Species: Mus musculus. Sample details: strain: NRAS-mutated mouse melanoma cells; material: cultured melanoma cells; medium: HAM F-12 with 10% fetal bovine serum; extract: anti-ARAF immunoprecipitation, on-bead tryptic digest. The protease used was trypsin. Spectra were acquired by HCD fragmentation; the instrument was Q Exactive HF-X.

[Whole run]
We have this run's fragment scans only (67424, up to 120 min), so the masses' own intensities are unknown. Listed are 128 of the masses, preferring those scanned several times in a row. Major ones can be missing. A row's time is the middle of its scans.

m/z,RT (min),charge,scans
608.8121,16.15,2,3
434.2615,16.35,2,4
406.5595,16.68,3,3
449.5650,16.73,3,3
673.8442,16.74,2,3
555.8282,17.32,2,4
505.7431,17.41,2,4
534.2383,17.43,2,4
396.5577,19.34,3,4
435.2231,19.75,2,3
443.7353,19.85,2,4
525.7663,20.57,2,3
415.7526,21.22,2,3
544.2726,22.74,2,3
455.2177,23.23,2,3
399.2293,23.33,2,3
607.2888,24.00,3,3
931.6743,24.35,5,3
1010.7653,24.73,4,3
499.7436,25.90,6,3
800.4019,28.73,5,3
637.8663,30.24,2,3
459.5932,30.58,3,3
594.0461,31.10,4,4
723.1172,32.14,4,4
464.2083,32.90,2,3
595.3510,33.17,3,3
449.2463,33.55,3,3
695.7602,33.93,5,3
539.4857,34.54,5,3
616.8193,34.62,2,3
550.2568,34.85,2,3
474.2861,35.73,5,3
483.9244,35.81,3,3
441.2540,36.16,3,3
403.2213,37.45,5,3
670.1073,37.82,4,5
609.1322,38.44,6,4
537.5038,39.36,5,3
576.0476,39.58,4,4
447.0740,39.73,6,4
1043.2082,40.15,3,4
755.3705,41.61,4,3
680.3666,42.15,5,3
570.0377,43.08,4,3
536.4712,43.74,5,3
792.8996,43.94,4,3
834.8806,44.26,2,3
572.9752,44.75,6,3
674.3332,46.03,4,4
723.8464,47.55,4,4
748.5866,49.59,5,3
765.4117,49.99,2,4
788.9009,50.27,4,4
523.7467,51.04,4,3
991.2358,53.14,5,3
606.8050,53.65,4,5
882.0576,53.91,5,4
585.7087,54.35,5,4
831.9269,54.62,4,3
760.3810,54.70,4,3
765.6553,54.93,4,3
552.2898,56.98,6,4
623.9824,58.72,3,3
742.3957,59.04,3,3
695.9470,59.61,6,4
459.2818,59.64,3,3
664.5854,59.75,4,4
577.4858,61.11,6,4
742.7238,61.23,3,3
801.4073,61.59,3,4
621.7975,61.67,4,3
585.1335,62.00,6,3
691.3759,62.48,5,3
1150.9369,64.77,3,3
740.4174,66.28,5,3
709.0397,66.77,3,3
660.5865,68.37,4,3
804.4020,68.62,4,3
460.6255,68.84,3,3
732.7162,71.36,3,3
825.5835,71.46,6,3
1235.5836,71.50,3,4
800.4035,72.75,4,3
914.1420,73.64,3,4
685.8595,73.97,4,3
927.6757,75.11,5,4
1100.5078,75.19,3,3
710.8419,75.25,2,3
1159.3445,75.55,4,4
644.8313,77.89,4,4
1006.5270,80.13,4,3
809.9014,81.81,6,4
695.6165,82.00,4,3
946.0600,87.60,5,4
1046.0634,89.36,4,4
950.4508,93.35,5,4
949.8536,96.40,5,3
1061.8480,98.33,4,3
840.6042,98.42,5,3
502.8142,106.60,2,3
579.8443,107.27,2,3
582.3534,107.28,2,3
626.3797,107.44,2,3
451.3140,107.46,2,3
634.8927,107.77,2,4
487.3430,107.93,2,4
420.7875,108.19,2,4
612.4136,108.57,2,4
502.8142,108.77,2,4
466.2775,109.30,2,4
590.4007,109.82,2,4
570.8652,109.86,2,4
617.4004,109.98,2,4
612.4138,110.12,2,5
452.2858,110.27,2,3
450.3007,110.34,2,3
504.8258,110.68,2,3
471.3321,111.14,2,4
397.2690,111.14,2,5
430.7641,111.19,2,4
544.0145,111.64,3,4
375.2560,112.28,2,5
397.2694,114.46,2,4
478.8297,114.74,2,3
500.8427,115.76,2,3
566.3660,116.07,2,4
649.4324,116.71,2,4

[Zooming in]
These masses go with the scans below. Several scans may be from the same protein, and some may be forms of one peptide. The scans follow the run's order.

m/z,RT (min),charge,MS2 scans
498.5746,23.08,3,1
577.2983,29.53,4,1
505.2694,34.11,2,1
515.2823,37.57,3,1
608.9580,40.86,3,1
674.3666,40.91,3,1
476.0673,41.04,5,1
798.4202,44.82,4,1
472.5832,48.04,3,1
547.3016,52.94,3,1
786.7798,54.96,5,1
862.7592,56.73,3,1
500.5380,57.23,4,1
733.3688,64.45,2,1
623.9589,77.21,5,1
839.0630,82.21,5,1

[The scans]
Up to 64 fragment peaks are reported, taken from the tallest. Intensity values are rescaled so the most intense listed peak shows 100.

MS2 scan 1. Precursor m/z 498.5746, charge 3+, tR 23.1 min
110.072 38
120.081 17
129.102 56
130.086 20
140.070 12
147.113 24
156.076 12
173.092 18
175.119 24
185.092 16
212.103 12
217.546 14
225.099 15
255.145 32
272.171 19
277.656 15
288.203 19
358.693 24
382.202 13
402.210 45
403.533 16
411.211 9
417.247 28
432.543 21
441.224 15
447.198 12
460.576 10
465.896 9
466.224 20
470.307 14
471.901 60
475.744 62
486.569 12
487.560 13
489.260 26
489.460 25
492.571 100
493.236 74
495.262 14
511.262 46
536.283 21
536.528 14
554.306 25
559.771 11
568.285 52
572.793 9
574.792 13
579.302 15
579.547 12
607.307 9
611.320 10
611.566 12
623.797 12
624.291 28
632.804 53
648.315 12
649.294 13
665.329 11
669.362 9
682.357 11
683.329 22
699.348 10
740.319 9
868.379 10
Matched peaks: 175.119 (y1+) | 358.693 (y7++) | 402.210 (y8++) | 475.744 (y9++) | 511.262 (y10++) | 568.285 (y11++) | 632.804 (y12++) | 683.329 (y13++) | 559.771 (b10++) | 699.348 (y7-NH3+) | 623.797 (y12-H2O++) | 624.291 (y12-NH3++) | 212.103 (b2-H2O+) | 492.571 (parent-H2O+++) | 120.081 (immonium F)
Top candidate: QTENAFSPSRSGGR
Match confidence: 0.99
Source protein: Caldesmon 1 (Cald1, E9QA16)

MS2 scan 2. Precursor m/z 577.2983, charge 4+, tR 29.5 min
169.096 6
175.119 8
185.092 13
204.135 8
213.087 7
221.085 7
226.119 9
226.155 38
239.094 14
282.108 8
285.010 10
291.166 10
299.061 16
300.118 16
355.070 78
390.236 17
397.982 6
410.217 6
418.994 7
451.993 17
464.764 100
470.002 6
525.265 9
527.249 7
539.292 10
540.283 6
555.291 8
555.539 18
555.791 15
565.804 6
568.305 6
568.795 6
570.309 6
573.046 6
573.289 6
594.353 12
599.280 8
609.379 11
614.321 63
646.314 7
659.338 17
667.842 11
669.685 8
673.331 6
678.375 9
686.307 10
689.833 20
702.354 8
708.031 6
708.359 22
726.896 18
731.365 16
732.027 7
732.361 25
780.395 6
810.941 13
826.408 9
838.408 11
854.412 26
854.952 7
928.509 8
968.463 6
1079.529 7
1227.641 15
Matched peaks: 204.135 (y2+) | 291.166 (y3+) | 390.236 (y4+) | 659.338 (y7+) | 928.509 (y9+) | 464.764 (y9++) | 565.804 (y11++) | 1227.641 (y12+) | 614.321 (y12++) | 678.375 (y13++) | 726.896 (y14++) | 810.941 (y16++) | 669.685 (y20+++) | 708.031 (y21+++) | 555.539 (y22++++) | 185.092 (b2+) | 300.118 (b3+) | 599.280 (b6+) | 686.307 (b7+) | 854.412 (b9+) | 1079.529 (b11+) | 540.283 (b11++) | 689.833 (b14++) | 282.108 (b3-H2O+) | 826.408 (a9+) | 573.046 (parent-NH3++++) | 169.096 (internal PA) | 213.087 (internal PD) | 226.155 (internal PK) | 525.265 (internal PKPSD) | 555.791 (y22++++ isotope)
Top candidate: SPDGNKSPAPKPSDLRPGDVSGK
Match confidence: 0.99
Source protein: Caldesmon 1 (Cald1, E9QA16)

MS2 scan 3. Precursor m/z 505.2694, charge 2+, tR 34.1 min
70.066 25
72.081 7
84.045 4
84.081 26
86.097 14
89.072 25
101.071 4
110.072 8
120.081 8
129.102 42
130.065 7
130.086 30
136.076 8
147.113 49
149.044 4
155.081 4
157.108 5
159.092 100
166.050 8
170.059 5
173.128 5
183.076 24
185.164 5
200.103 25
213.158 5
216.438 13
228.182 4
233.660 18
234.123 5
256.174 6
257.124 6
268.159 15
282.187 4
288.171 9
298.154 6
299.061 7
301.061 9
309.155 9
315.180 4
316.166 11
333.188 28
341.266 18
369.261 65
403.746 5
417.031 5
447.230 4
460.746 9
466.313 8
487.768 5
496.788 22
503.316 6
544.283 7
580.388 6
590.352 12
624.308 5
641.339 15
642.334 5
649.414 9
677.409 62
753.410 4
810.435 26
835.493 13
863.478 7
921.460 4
Matched peaks: 147.113 (y1+) | 503.316 (y5+) | 590.352 (y6+) | 753.410 (y7+) | 810.435 (y8+) | 200.103 (b2+) | 257.124 (b3+) | 129.102 (y1-H2O+) | 130.086 (y1-NH3+) | 921.460 (y9-NH3+) | 460.746 (y9-H2O++) | 183.076 (b2-NH3+) | 72.081 (immonium V) | 84.045 (immonium Q-NH3) | 84.081 (immonium K-NH3) | 86.097 (immonium L/I) | 101.071 (immonium Q) | 136.076 (immonium Y)
Top candidate: AQGYSGLSVK
Match confidence: 0.99
Source protein: Thrombospondin-1 (Thbs1, P35441)
Probable second peptide in the scan: RVLPPNWK (2+), giving 256.174 (b2+) | 369.261 (b3+) | 466.313 (b4+) | 544.283 (y4+) | 641.339 (y5+) | 677.409 (b6+)

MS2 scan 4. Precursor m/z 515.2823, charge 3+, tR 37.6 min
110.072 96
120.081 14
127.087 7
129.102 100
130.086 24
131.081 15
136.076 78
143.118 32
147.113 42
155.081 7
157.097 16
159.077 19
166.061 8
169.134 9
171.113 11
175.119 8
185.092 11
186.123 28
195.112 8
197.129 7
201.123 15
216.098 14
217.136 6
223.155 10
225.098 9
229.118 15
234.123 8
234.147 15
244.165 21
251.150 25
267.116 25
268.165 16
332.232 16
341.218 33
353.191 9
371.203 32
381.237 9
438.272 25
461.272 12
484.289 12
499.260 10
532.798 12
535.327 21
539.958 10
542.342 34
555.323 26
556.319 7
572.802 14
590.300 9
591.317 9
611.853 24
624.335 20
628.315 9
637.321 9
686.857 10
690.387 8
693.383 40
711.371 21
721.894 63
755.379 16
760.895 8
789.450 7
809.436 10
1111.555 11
Matched peaks: 147.113 (y1+) | 332.232 (y3+) | 461.272 (y4+) | 624.335 (y5+) | 755.379 (y6+) | 611.853 (y10++) | 693.383 (y11++) | 721.894 (y12++) | 159.077 (b2+) | 591.317 (b5+) | 690.387 (b6+) | 129.102 (y1-H2O+) | 130.086 (y1-NH3+) | 131.081 (a2+) | 136.076 (immonium Y)
Top candidate: TGYIRVVMYEGKK
Match confidence: 0.99
Source protein: Thrombospondin-1 (Thbs1, P35441)

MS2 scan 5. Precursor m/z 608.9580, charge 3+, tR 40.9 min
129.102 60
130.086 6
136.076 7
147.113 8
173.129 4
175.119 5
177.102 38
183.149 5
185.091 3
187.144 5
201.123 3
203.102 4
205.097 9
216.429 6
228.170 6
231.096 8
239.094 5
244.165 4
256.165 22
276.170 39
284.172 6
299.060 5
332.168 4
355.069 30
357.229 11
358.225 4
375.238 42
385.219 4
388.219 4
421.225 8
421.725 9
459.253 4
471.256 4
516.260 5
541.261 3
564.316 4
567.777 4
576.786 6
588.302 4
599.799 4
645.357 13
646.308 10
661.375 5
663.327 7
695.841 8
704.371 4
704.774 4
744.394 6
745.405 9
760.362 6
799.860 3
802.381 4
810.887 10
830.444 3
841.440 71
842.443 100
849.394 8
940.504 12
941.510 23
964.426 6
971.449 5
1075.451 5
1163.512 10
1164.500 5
Matched peaks: 147.113 (y1+) | 284.172 (y2+) | 385.219 (y3+) | 516.260 (y4+) | 663.327 (y5+) | 332.168 (y5++) | 849.394 (y7+) | 964.426 (y8+) | 1163.512 (y10+) | 646.308 (y11++) | 695.841 (y12++) | 760.362 (y13++) | 810.887 (y14++) | 205.097 (b2+) | 129.102 (y1-H2O+) | 130.086 (y1-NH3+) | 1075.451 (y9-NH3+) | 802.381 (y14-NH3++) | 177.102 (a2+)
Top candidate: GFTEVKAQN[+0.9840]GEFMTHK
Match confidence: 0.98
Source protein: Caldesmon 1 (Cald1, E9QA16)

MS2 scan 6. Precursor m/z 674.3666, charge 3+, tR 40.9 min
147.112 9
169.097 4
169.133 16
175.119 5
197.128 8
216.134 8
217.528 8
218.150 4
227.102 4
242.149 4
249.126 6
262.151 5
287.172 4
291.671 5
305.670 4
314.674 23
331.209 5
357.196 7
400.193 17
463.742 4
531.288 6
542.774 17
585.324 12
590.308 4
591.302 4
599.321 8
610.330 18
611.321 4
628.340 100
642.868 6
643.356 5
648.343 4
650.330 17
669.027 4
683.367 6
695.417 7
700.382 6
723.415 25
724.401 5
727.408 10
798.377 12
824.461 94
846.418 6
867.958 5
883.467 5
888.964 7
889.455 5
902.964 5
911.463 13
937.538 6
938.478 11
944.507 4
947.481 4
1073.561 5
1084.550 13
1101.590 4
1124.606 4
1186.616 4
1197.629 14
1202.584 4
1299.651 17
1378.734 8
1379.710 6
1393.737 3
Matched peaks: 175.119 (y1+) | 331.209 (y3+) | 531.288 (y5+) | 628.340 (y6+) | 314.674 (y6++) | 727.408 (y7+) | 824.461 (y8+) | 937.538 (y9+) | 1378.734 (y14+) | 867.958 (y17++) | 287.172 (b3+) | 643.356 (b6+) | 1084.550 (b11+) | 542.774 (b11++) | 1197.629 (b12+) | 599.321 (b12++) | 1393.737 (b14+) | 610.330 (y6-H2O+) | 611.321 (y6-NH3+) | 305.670 (y6-H2O++) | 249.126 (b5-H2O++) | 590.308 (b12-H2O++) | 169.097 (internal PA) | 169.133 (internal PV-CO) | 197.128 (internal PV) | 216.134 (internal SK) | 357.196 (internal KPM)
Top candidate: ASKPMKPAASDLPVPAEGVR
Match confidence: 0.90
Source protein: Caldesmon 1 (Cald1, E9QA16)
Probable second peptide in the scan: RENPLLPEEEEQRAIAK (3+), giving 147.112 (y1+) | 218.150 (y2+) | 400.193 (b3+) | 723.415 (b6+) | 1073.561 (y9+) | 1299.651 (y11+)

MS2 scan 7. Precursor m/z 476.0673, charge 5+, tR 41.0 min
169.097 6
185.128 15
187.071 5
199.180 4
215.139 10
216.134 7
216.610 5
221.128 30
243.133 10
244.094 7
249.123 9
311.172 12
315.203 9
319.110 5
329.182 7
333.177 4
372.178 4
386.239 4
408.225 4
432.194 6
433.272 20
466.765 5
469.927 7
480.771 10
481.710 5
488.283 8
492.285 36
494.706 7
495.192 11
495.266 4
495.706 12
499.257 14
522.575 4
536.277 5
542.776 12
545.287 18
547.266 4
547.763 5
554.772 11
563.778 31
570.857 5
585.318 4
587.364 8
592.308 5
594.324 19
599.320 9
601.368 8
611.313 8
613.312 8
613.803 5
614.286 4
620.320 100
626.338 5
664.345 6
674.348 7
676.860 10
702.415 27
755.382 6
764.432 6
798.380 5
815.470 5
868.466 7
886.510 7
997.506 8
Against scan 6, the neutral mass is about 355.22 Da heavier. The peaks in common include that scan's b11++ and b12++. Shifted by that mass, divided by the ion's charge: that scan's y5+ to 886.510 (y8+ here), y6++ to 492.285 (y9++ here).
Matched peaks: 815.470 (y7+) | 886.510 (y8+) | 492.285 (y9++) | 542.776 (b11++) | 599.320 (b12++) | 626.338 (b6-NH3+)
Top candidate: ASKPMKPAASDLPVPAEGVRNIK
Match confidence: 0.90
Source protein: Caldesmon 1 (Cald1, E9QA16)
Probable second peptide in the scan: ADGIVSKNF (2+), giving 187.071 (b2+) | 244.094 (b3+) | 408.225 (y3+) | 594.324 (y5+) | 764.432 (y7+)

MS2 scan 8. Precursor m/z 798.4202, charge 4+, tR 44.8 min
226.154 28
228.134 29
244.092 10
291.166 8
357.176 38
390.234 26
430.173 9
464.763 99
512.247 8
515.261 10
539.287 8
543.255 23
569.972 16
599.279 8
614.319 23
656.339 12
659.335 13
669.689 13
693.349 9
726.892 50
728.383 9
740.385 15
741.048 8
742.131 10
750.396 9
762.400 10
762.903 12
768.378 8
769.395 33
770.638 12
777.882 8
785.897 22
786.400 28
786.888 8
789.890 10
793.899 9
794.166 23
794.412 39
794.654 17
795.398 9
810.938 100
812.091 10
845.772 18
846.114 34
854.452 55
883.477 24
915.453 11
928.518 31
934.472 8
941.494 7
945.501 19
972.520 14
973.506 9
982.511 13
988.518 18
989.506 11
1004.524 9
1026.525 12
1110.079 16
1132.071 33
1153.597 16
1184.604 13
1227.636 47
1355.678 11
Against scan 2, this peptide measures about 884.49 Da heavier. Shared peaks include scan 2's y7+, y9+, y9++, y12+, y12++, y14++, y16++ and y20+++. Shifted by that mass, divided by the ion's charge: that scan's b3+ to 1184.604 (b10+ here), b11++ to 982.511 (b18++ here), b14++ to 1132.071 (b21++ here).
Matched peaks: 291.166 (y3+) | 390.234 (y4+) | 659.335 (y7+) | 928.518 (y9+) | 464.763 (y9++) | 1227.636 (y12+) | 614.319 (y12++) | 726.892 (y14++) | 810.938 (y16++) | 854.452 (y17++) | 569.972 (y17+++) | 669.689 (y20+++) | 1110.079 (y22++) | 740.385 (y22+++) | 1153.597 (y23++) | 769.395 (y23+++) | 812.091 (y24+++) | 845.772 (y25+++) | 883.477 (y26+++) | 945.501 (y27+++) | 988.518 (y28+++) | 1026.525 (y29+++) | 228.134 (b2+) | 357.176 (b3+) | 543.255 (b4+) | 656.339 (b5+) | 972.520 (b8+) | 1184.604 (b10+) | 785.897 (b14++) | 982.511 (b18++) | 1132.071 (b21++) | 934.472 (b26+++) | 973.506 (b18-H2O++) | 515.261 (a4+) | 794.166 (parent-NH3++++) | 226.154 (internal PK) | 244.092 (internal NE) | 430.173 (internal NEW) | 512.247 (internal PDGNK) | 599.279 (internal PDGNKS) | 786.400 (b14++ isotope) | 794.412 (parent-NH3++++ isotope) | 846.114 (y25+++ isotope)
Top candidate: INEWLTKSPDGNKSPAPKPSDLRPGDVSGK
Match confidence: 0.99
Source protein: Caldesmon 1 (Cald1, E9QA16)

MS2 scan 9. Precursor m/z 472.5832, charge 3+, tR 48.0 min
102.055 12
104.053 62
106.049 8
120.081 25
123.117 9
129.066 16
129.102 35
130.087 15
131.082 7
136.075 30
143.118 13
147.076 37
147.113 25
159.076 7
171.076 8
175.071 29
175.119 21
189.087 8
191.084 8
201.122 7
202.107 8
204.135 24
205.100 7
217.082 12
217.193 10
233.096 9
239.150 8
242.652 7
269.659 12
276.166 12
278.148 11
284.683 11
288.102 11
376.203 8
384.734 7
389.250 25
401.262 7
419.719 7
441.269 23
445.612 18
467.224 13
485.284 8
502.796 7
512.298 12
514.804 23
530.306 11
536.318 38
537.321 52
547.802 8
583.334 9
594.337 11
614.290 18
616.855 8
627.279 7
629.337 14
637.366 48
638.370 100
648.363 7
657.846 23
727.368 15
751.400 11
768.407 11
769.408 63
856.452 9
Compared with scan 4, the neutral mass is about 128.10 Da lighter. The peaks in common include scan 4's b2+ and y1+. Moved by the same mass, divided by the ion's charge: scan 4's y3+ to 204.135 (y2+ here), y6+ to 627.279 (y5+ here), y10++ to 547.802 (y9++ here), y11++ to 629.337 (y10++ here), y12++ to 657.846 (y11++ here).
Matched peaks: 147.113 (y1+) | 204.135 (y2+) | 627.279 (y5+) | 547.802 (y9++) | 629.337 (y10++) | 657.846 (y11++) | 159.076 (b2+) | 129.102 (y1-H2O+) | 130.087 (y1-NH3+) | 131.082 (a2+) | 102.055 (immonium E) | 104.053 (immonium M) | 136.075 (immonium Y)
Top candidate: TGYIRVVMYEGK
Match confidence: 0.99
Source protein: Thrombospondin-1 (Thbs1, P35441)
Probable second peptide in the scan: SSMTFLTR (2+), giving 175.071 (b2+) | 175.119 (y1+) | 276.166 (y2+) | 389.250 (y3+) | 536.318 (y4+) | 637.366 (y5+) | 768.407 (y6+)

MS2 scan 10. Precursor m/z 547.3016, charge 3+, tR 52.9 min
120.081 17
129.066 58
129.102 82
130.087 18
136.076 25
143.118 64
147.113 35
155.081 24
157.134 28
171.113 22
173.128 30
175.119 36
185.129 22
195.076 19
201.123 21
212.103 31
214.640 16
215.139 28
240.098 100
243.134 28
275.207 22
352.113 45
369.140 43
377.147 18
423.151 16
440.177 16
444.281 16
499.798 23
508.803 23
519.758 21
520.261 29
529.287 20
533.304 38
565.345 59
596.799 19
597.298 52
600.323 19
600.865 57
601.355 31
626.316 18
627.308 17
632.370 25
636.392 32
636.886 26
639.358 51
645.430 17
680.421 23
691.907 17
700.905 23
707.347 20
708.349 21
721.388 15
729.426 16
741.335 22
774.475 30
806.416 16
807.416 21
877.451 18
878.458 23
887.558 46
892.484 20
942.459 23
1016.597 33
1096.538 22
Matched peaks: 147.113 (y1+) | 275.207 (y2+) | 645.430 (y5+) | 774.475 (y6+) | 887.558 (y7+) | 444.281 (y7++) | 1016.597 (y8+) | 508.803 (y8++) | 565.345 (y9++) | 600.865 (y10++) | 700.905 (y12++) | 240.098 (b2+) | 369.140 (b3+) | 440.177 (b4+) | 129.102 (y1-H2O+) | 130.087 (y1-NH3+) | 499.798 (y8-H2O++) | 691.907 (y12-H2O++) | 352.113 (b3-NH3+) | 423.151 (b4-NH3+) | 212.103 (a2+)
Top candidate: [-17.0265]-QQEAALELEELKKK
Match confidence: 0.99
Source protein: Caldesmon 1 (Cald1, E9QA16)

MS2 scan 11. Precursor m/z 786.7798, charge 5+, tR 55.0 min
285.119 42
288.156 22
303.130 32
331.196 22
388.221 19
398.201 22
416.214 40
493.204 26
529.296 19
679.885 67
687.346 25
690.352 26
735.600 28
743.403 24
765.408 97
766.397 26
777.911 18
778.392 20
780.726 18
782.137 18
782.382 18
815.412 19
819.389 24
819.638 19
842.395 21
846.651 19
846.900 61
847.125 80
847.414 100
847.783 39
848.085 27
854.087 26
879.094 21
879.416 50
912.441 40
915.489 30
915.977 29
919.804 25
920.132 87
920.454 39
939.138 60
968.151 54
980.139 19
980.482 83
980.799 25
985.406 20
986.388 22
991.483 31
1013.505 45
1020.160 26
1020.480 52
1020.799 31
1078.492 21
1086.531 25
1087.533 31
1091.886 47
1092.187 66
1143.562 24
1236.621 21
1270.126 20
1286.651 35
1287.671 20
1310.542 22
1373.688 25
Matched peaks: 743.403 (y7+) | 815.412 (y15++) | 1270.126 (y23++) | 1020.160 (y28+++) | 303.130 (b4+) | 416.214 (b5+) | 529.296 (b6+) | 285.119 (b4-H2O+) | 398.201 (b5-H2O+) | 388.221 (a5+)
Top candidate: SGSALLQSQSSTEDPKDEPTELKQDSEDLATHSSALK
Match confidence: 0.60
Source protein: E3 ubiquitin-protein ligase BRE1A (Rnf20, Q5DTM8), if the peptide is right

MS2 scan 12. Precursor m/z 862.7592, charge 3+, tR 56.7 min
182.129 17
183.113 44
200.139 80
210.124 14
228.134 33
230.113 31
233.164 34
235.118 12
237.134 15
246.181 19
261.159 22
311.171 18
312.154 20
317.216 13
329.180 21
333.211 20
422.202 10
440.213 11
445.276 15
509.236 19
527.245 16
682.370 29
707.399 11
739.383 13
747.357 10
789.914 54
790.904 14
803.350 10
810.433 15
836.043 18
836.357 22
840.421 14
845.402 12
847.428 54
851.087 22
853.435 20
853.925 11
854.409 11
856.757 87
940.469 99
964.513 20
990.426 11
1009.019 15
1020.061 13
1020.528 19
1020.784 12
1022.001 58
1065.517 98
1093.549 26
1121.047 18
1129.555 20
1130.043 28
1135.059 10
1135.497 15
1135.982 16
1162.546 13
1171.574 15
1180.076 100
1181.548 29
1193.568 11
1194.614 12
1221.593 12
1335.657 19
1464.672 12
Matched peaks: 246.181 (y2+) | 333.211 (y3+) | 810.433 (y8+) | 682.370 (y13++) | 789.914 (y15++) | 847.428 (y16++) | 940.469 (y17++) | 1022.001 (y18++) | 1065.517 (y19++) | 1129.555 (y20++) | 1180.076 (y21++) | 228.134 (b2+) | 329.180 (b3+) | 210.124 (b2-H2O+) | 311.171 (b3-H2O+) | 312.154 (b3-NH3+) | 440.213 (b4-NH3+) | 527.245 (b5-NH3+) | 990.426 (b8-H2O+) | 200.139 (a2+) | 856.757 (parent-H2O+++) | 230.113 (internal TQ)
Top candidate: QVTQSYWDTNPTRAQGYSGLSVK
Match confidence: 0.99
Source protein: Thrombospondin-1 (Thbs1, P35441)

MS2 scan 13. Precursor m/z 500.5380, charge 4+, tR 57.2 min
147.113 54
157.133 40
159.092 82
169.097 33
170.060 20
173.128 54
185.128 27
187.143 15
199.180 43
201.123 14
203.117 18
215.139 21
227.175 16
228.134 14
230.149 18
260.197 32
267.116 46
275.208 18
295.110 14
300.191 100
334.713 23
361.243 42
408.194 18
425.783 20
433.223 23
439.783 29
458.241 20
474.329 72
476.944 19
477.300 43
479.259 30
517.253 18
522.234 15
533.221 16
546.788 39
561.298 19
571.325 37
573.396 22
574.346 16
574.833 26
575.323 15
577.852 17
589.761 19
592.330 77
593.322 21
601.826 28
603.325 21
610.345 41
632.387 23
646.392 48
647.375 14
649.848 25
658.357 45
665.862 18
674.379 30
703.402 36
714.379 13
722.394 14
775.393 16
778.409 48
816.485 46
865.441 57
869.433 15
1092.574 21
Matched peaks: 147.113 (y1+) | 260.197 (y2+) | 361.243 (y3+) | 474.329 (y4+) | 573.396 (y5+) | 816.485 (y7+) | 227.175 (b2+) | 592.330 (b10++) | 649.848 (b11++) | 199.180 (a2+)
Top candidate: LLKEEKEELADQVLTLK
Match confidence: 0.99
Source protein: E3 ubiquitin-protein ligase BRE1A (Rnf20, Q5DTM8)

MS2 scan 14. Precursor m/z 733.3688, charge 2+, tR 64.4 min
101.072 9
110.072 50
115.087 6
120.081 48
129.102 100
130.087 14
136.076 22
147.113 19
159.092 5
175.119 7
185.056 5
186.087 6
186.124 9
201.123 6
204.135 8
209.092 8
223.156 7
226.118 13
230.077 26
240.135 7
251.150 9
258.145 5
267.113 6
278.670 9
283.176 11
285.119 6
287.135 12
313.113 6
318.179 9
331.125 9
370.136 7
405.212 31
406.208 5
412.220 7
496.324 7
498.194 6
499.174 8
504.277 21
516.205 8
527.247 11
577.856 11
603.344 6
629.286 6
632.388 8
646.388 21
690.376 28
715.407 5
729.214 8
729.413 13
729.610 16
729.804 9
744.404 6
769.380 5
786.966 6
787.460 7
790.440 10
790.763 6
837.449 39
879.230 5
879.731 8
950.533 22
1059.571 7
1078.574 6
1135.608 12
Matched peaks: 147.113 (y1+) | 204.135 (y2+) | 318.179 (y3+) | 405.212 (y4+) | 504.277 (y5+) | 603.344 (y6+) | 690.376 (y7+) | 837.449 (y8+) | 950.533 (y9+) | 1078.574 (y10+) | 1135.608 (y11+) | 230.077 (b2+) | 331.125 (b3+) | 516.205 (b5+) | 629.286 (b6+) | 129.102 (y1-H2O+) | 130.087 (y1-NH3+) | 186.124 (y2-H2O+) | 313.113 (b3-H2O+) | 370.136 (b4-H2O+) | 498.194 (b5-H2O+) | 499.174 (b5-NH3+) | 186.087 (internal GQ) | 287.135 (internal TGQ) | 101.072 (immonium Q) | 120.081 (immonium F)
Top candidate: DNTGQIFSVVSNGK
Match confidence: 0.99
Source protein: Thrombospondin-1 (Thbs1, P35441)

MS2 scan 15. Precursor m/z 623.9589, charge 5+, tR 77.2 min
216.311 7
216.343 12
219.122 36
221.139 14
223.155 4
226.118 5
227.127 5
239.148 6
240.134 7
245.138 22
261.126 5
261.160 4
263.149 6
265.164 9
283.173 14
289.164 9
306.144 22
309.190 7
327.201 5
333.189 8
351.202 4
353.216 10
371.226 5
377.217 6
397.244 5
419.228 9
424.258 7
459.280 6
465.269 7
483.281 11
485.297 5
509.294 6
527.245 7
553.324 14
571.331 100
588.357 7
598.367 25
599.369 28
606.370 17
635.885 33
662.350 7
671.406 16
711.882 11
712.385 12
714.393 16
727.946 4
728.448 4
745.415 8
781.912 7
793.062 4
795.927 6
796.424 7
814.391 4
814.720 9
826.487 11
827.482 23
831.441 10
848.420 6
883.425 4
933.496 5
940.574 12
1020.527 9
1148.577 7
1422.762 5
Matched peaks: 635.885 (y12++) | 424.258 (y12+++) | 671.406 (y13++) | 727.946 (y14++) | 598.367 (y18+++) | 662.350 (b11++) | 1422.762 (b12+) | 711.882 (b12++) | 795.927 (b14++) | 831.441 (b15++) | 712.385 (b12++ isotope) | 728.448 (y14++ isotope) | 796.424 (b14++ isotope)
Top candidate: LEFLHKTPVEEVPAAIAPFQGRVLIGVGK
Match confidence: 0.60
Source protein: Splicing factor 3B subunit 3 (Sf3b3, Q921M3), if the peptide is right

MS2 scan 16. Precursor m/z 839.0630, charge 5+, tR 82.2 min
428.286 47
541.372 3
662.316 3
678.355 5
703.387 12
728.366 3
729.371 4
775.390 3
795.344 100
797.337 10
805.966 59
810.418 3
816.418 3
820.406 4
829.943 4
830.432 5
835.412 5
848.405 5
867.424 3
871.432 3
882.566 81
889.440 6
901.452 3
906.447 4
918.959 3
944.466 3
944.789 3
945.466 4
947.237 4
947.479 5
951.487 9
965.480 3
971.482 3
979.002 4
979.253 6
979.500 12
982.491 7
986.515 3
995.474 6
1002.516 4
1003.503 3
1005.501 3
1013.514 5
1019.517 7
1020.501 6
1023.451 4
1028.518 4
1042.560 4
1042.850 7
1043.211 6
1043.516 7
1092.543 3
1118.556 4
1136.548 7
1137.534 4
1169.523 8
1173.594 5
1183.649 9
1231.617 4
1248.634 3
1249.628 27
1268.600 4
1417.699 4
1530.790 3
Matched peaks: none made
Top candidate: unassigned

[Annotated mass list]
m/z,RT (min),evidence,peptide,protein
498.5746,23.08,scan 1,QTENAFSPSRSGGR,Cald1
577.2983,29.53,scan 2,SPDGNKSPAPKPSDLRPGDVSGK,Cald1
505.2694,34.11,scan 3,AQGYSGLSVK,Thbs1
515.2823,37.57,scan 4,TGYIRVVMYEGKK,Thbs1
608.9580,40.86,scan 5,GFTEVKAQN[+0.9840]GEFMTHK,Cald1
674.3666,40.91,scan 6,ASKPMKPAASDLPVPAEGVR,Cald1
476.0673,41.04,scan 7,ASKPMKPAASDLPVPAEGVRNIK,Cald1
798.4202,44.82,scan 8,INEWLTKSPDGNKSPAPKPSDLRPGDVSGK,Cald1
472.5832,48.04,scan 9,TGYIRVVMYEGK,Thbs1
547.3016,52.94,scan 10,[-17.0265]-QQEAALELEELKKK,Cald1
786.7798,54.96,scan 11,SGSALLQSQSSTEDPKDEPTELKQDSEDLATHSSALK (uncertain),"Rnf20, if the peptide is right"
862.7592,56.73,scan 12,QVTQSYWDTNPTRAQGYSGLSVK,Thbs1
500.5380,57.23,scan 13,LLKEEKEELADQVLTLK,Rnf20
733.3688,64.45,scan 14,DNTGQIFSVVSNGK,Thbs1
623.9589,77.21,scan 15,LEFLHKTPVEEVPAAIAPFQGRVLIGVGK (uncertain),"Sf3b3, if the peptide is right"
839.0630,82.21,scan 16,unassigned,-

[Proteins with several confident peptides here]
- Scans 1, 2, 5, 6, 7, 8 and 10: 7 peptides of Caldesmon 1 (Cald1, E9QA16). These scans cover residues 230-245, 248-261, 302-315, 434-456 and 489-518 of its 536 residues.
- Scans 3, 4, 9, 12 and 14: 5 peptides of Thrombospondin-1 (Thbs1, P35441). These scans cover residues 111-124, 1042-1064 and 1118-1130 of its 1170 residues.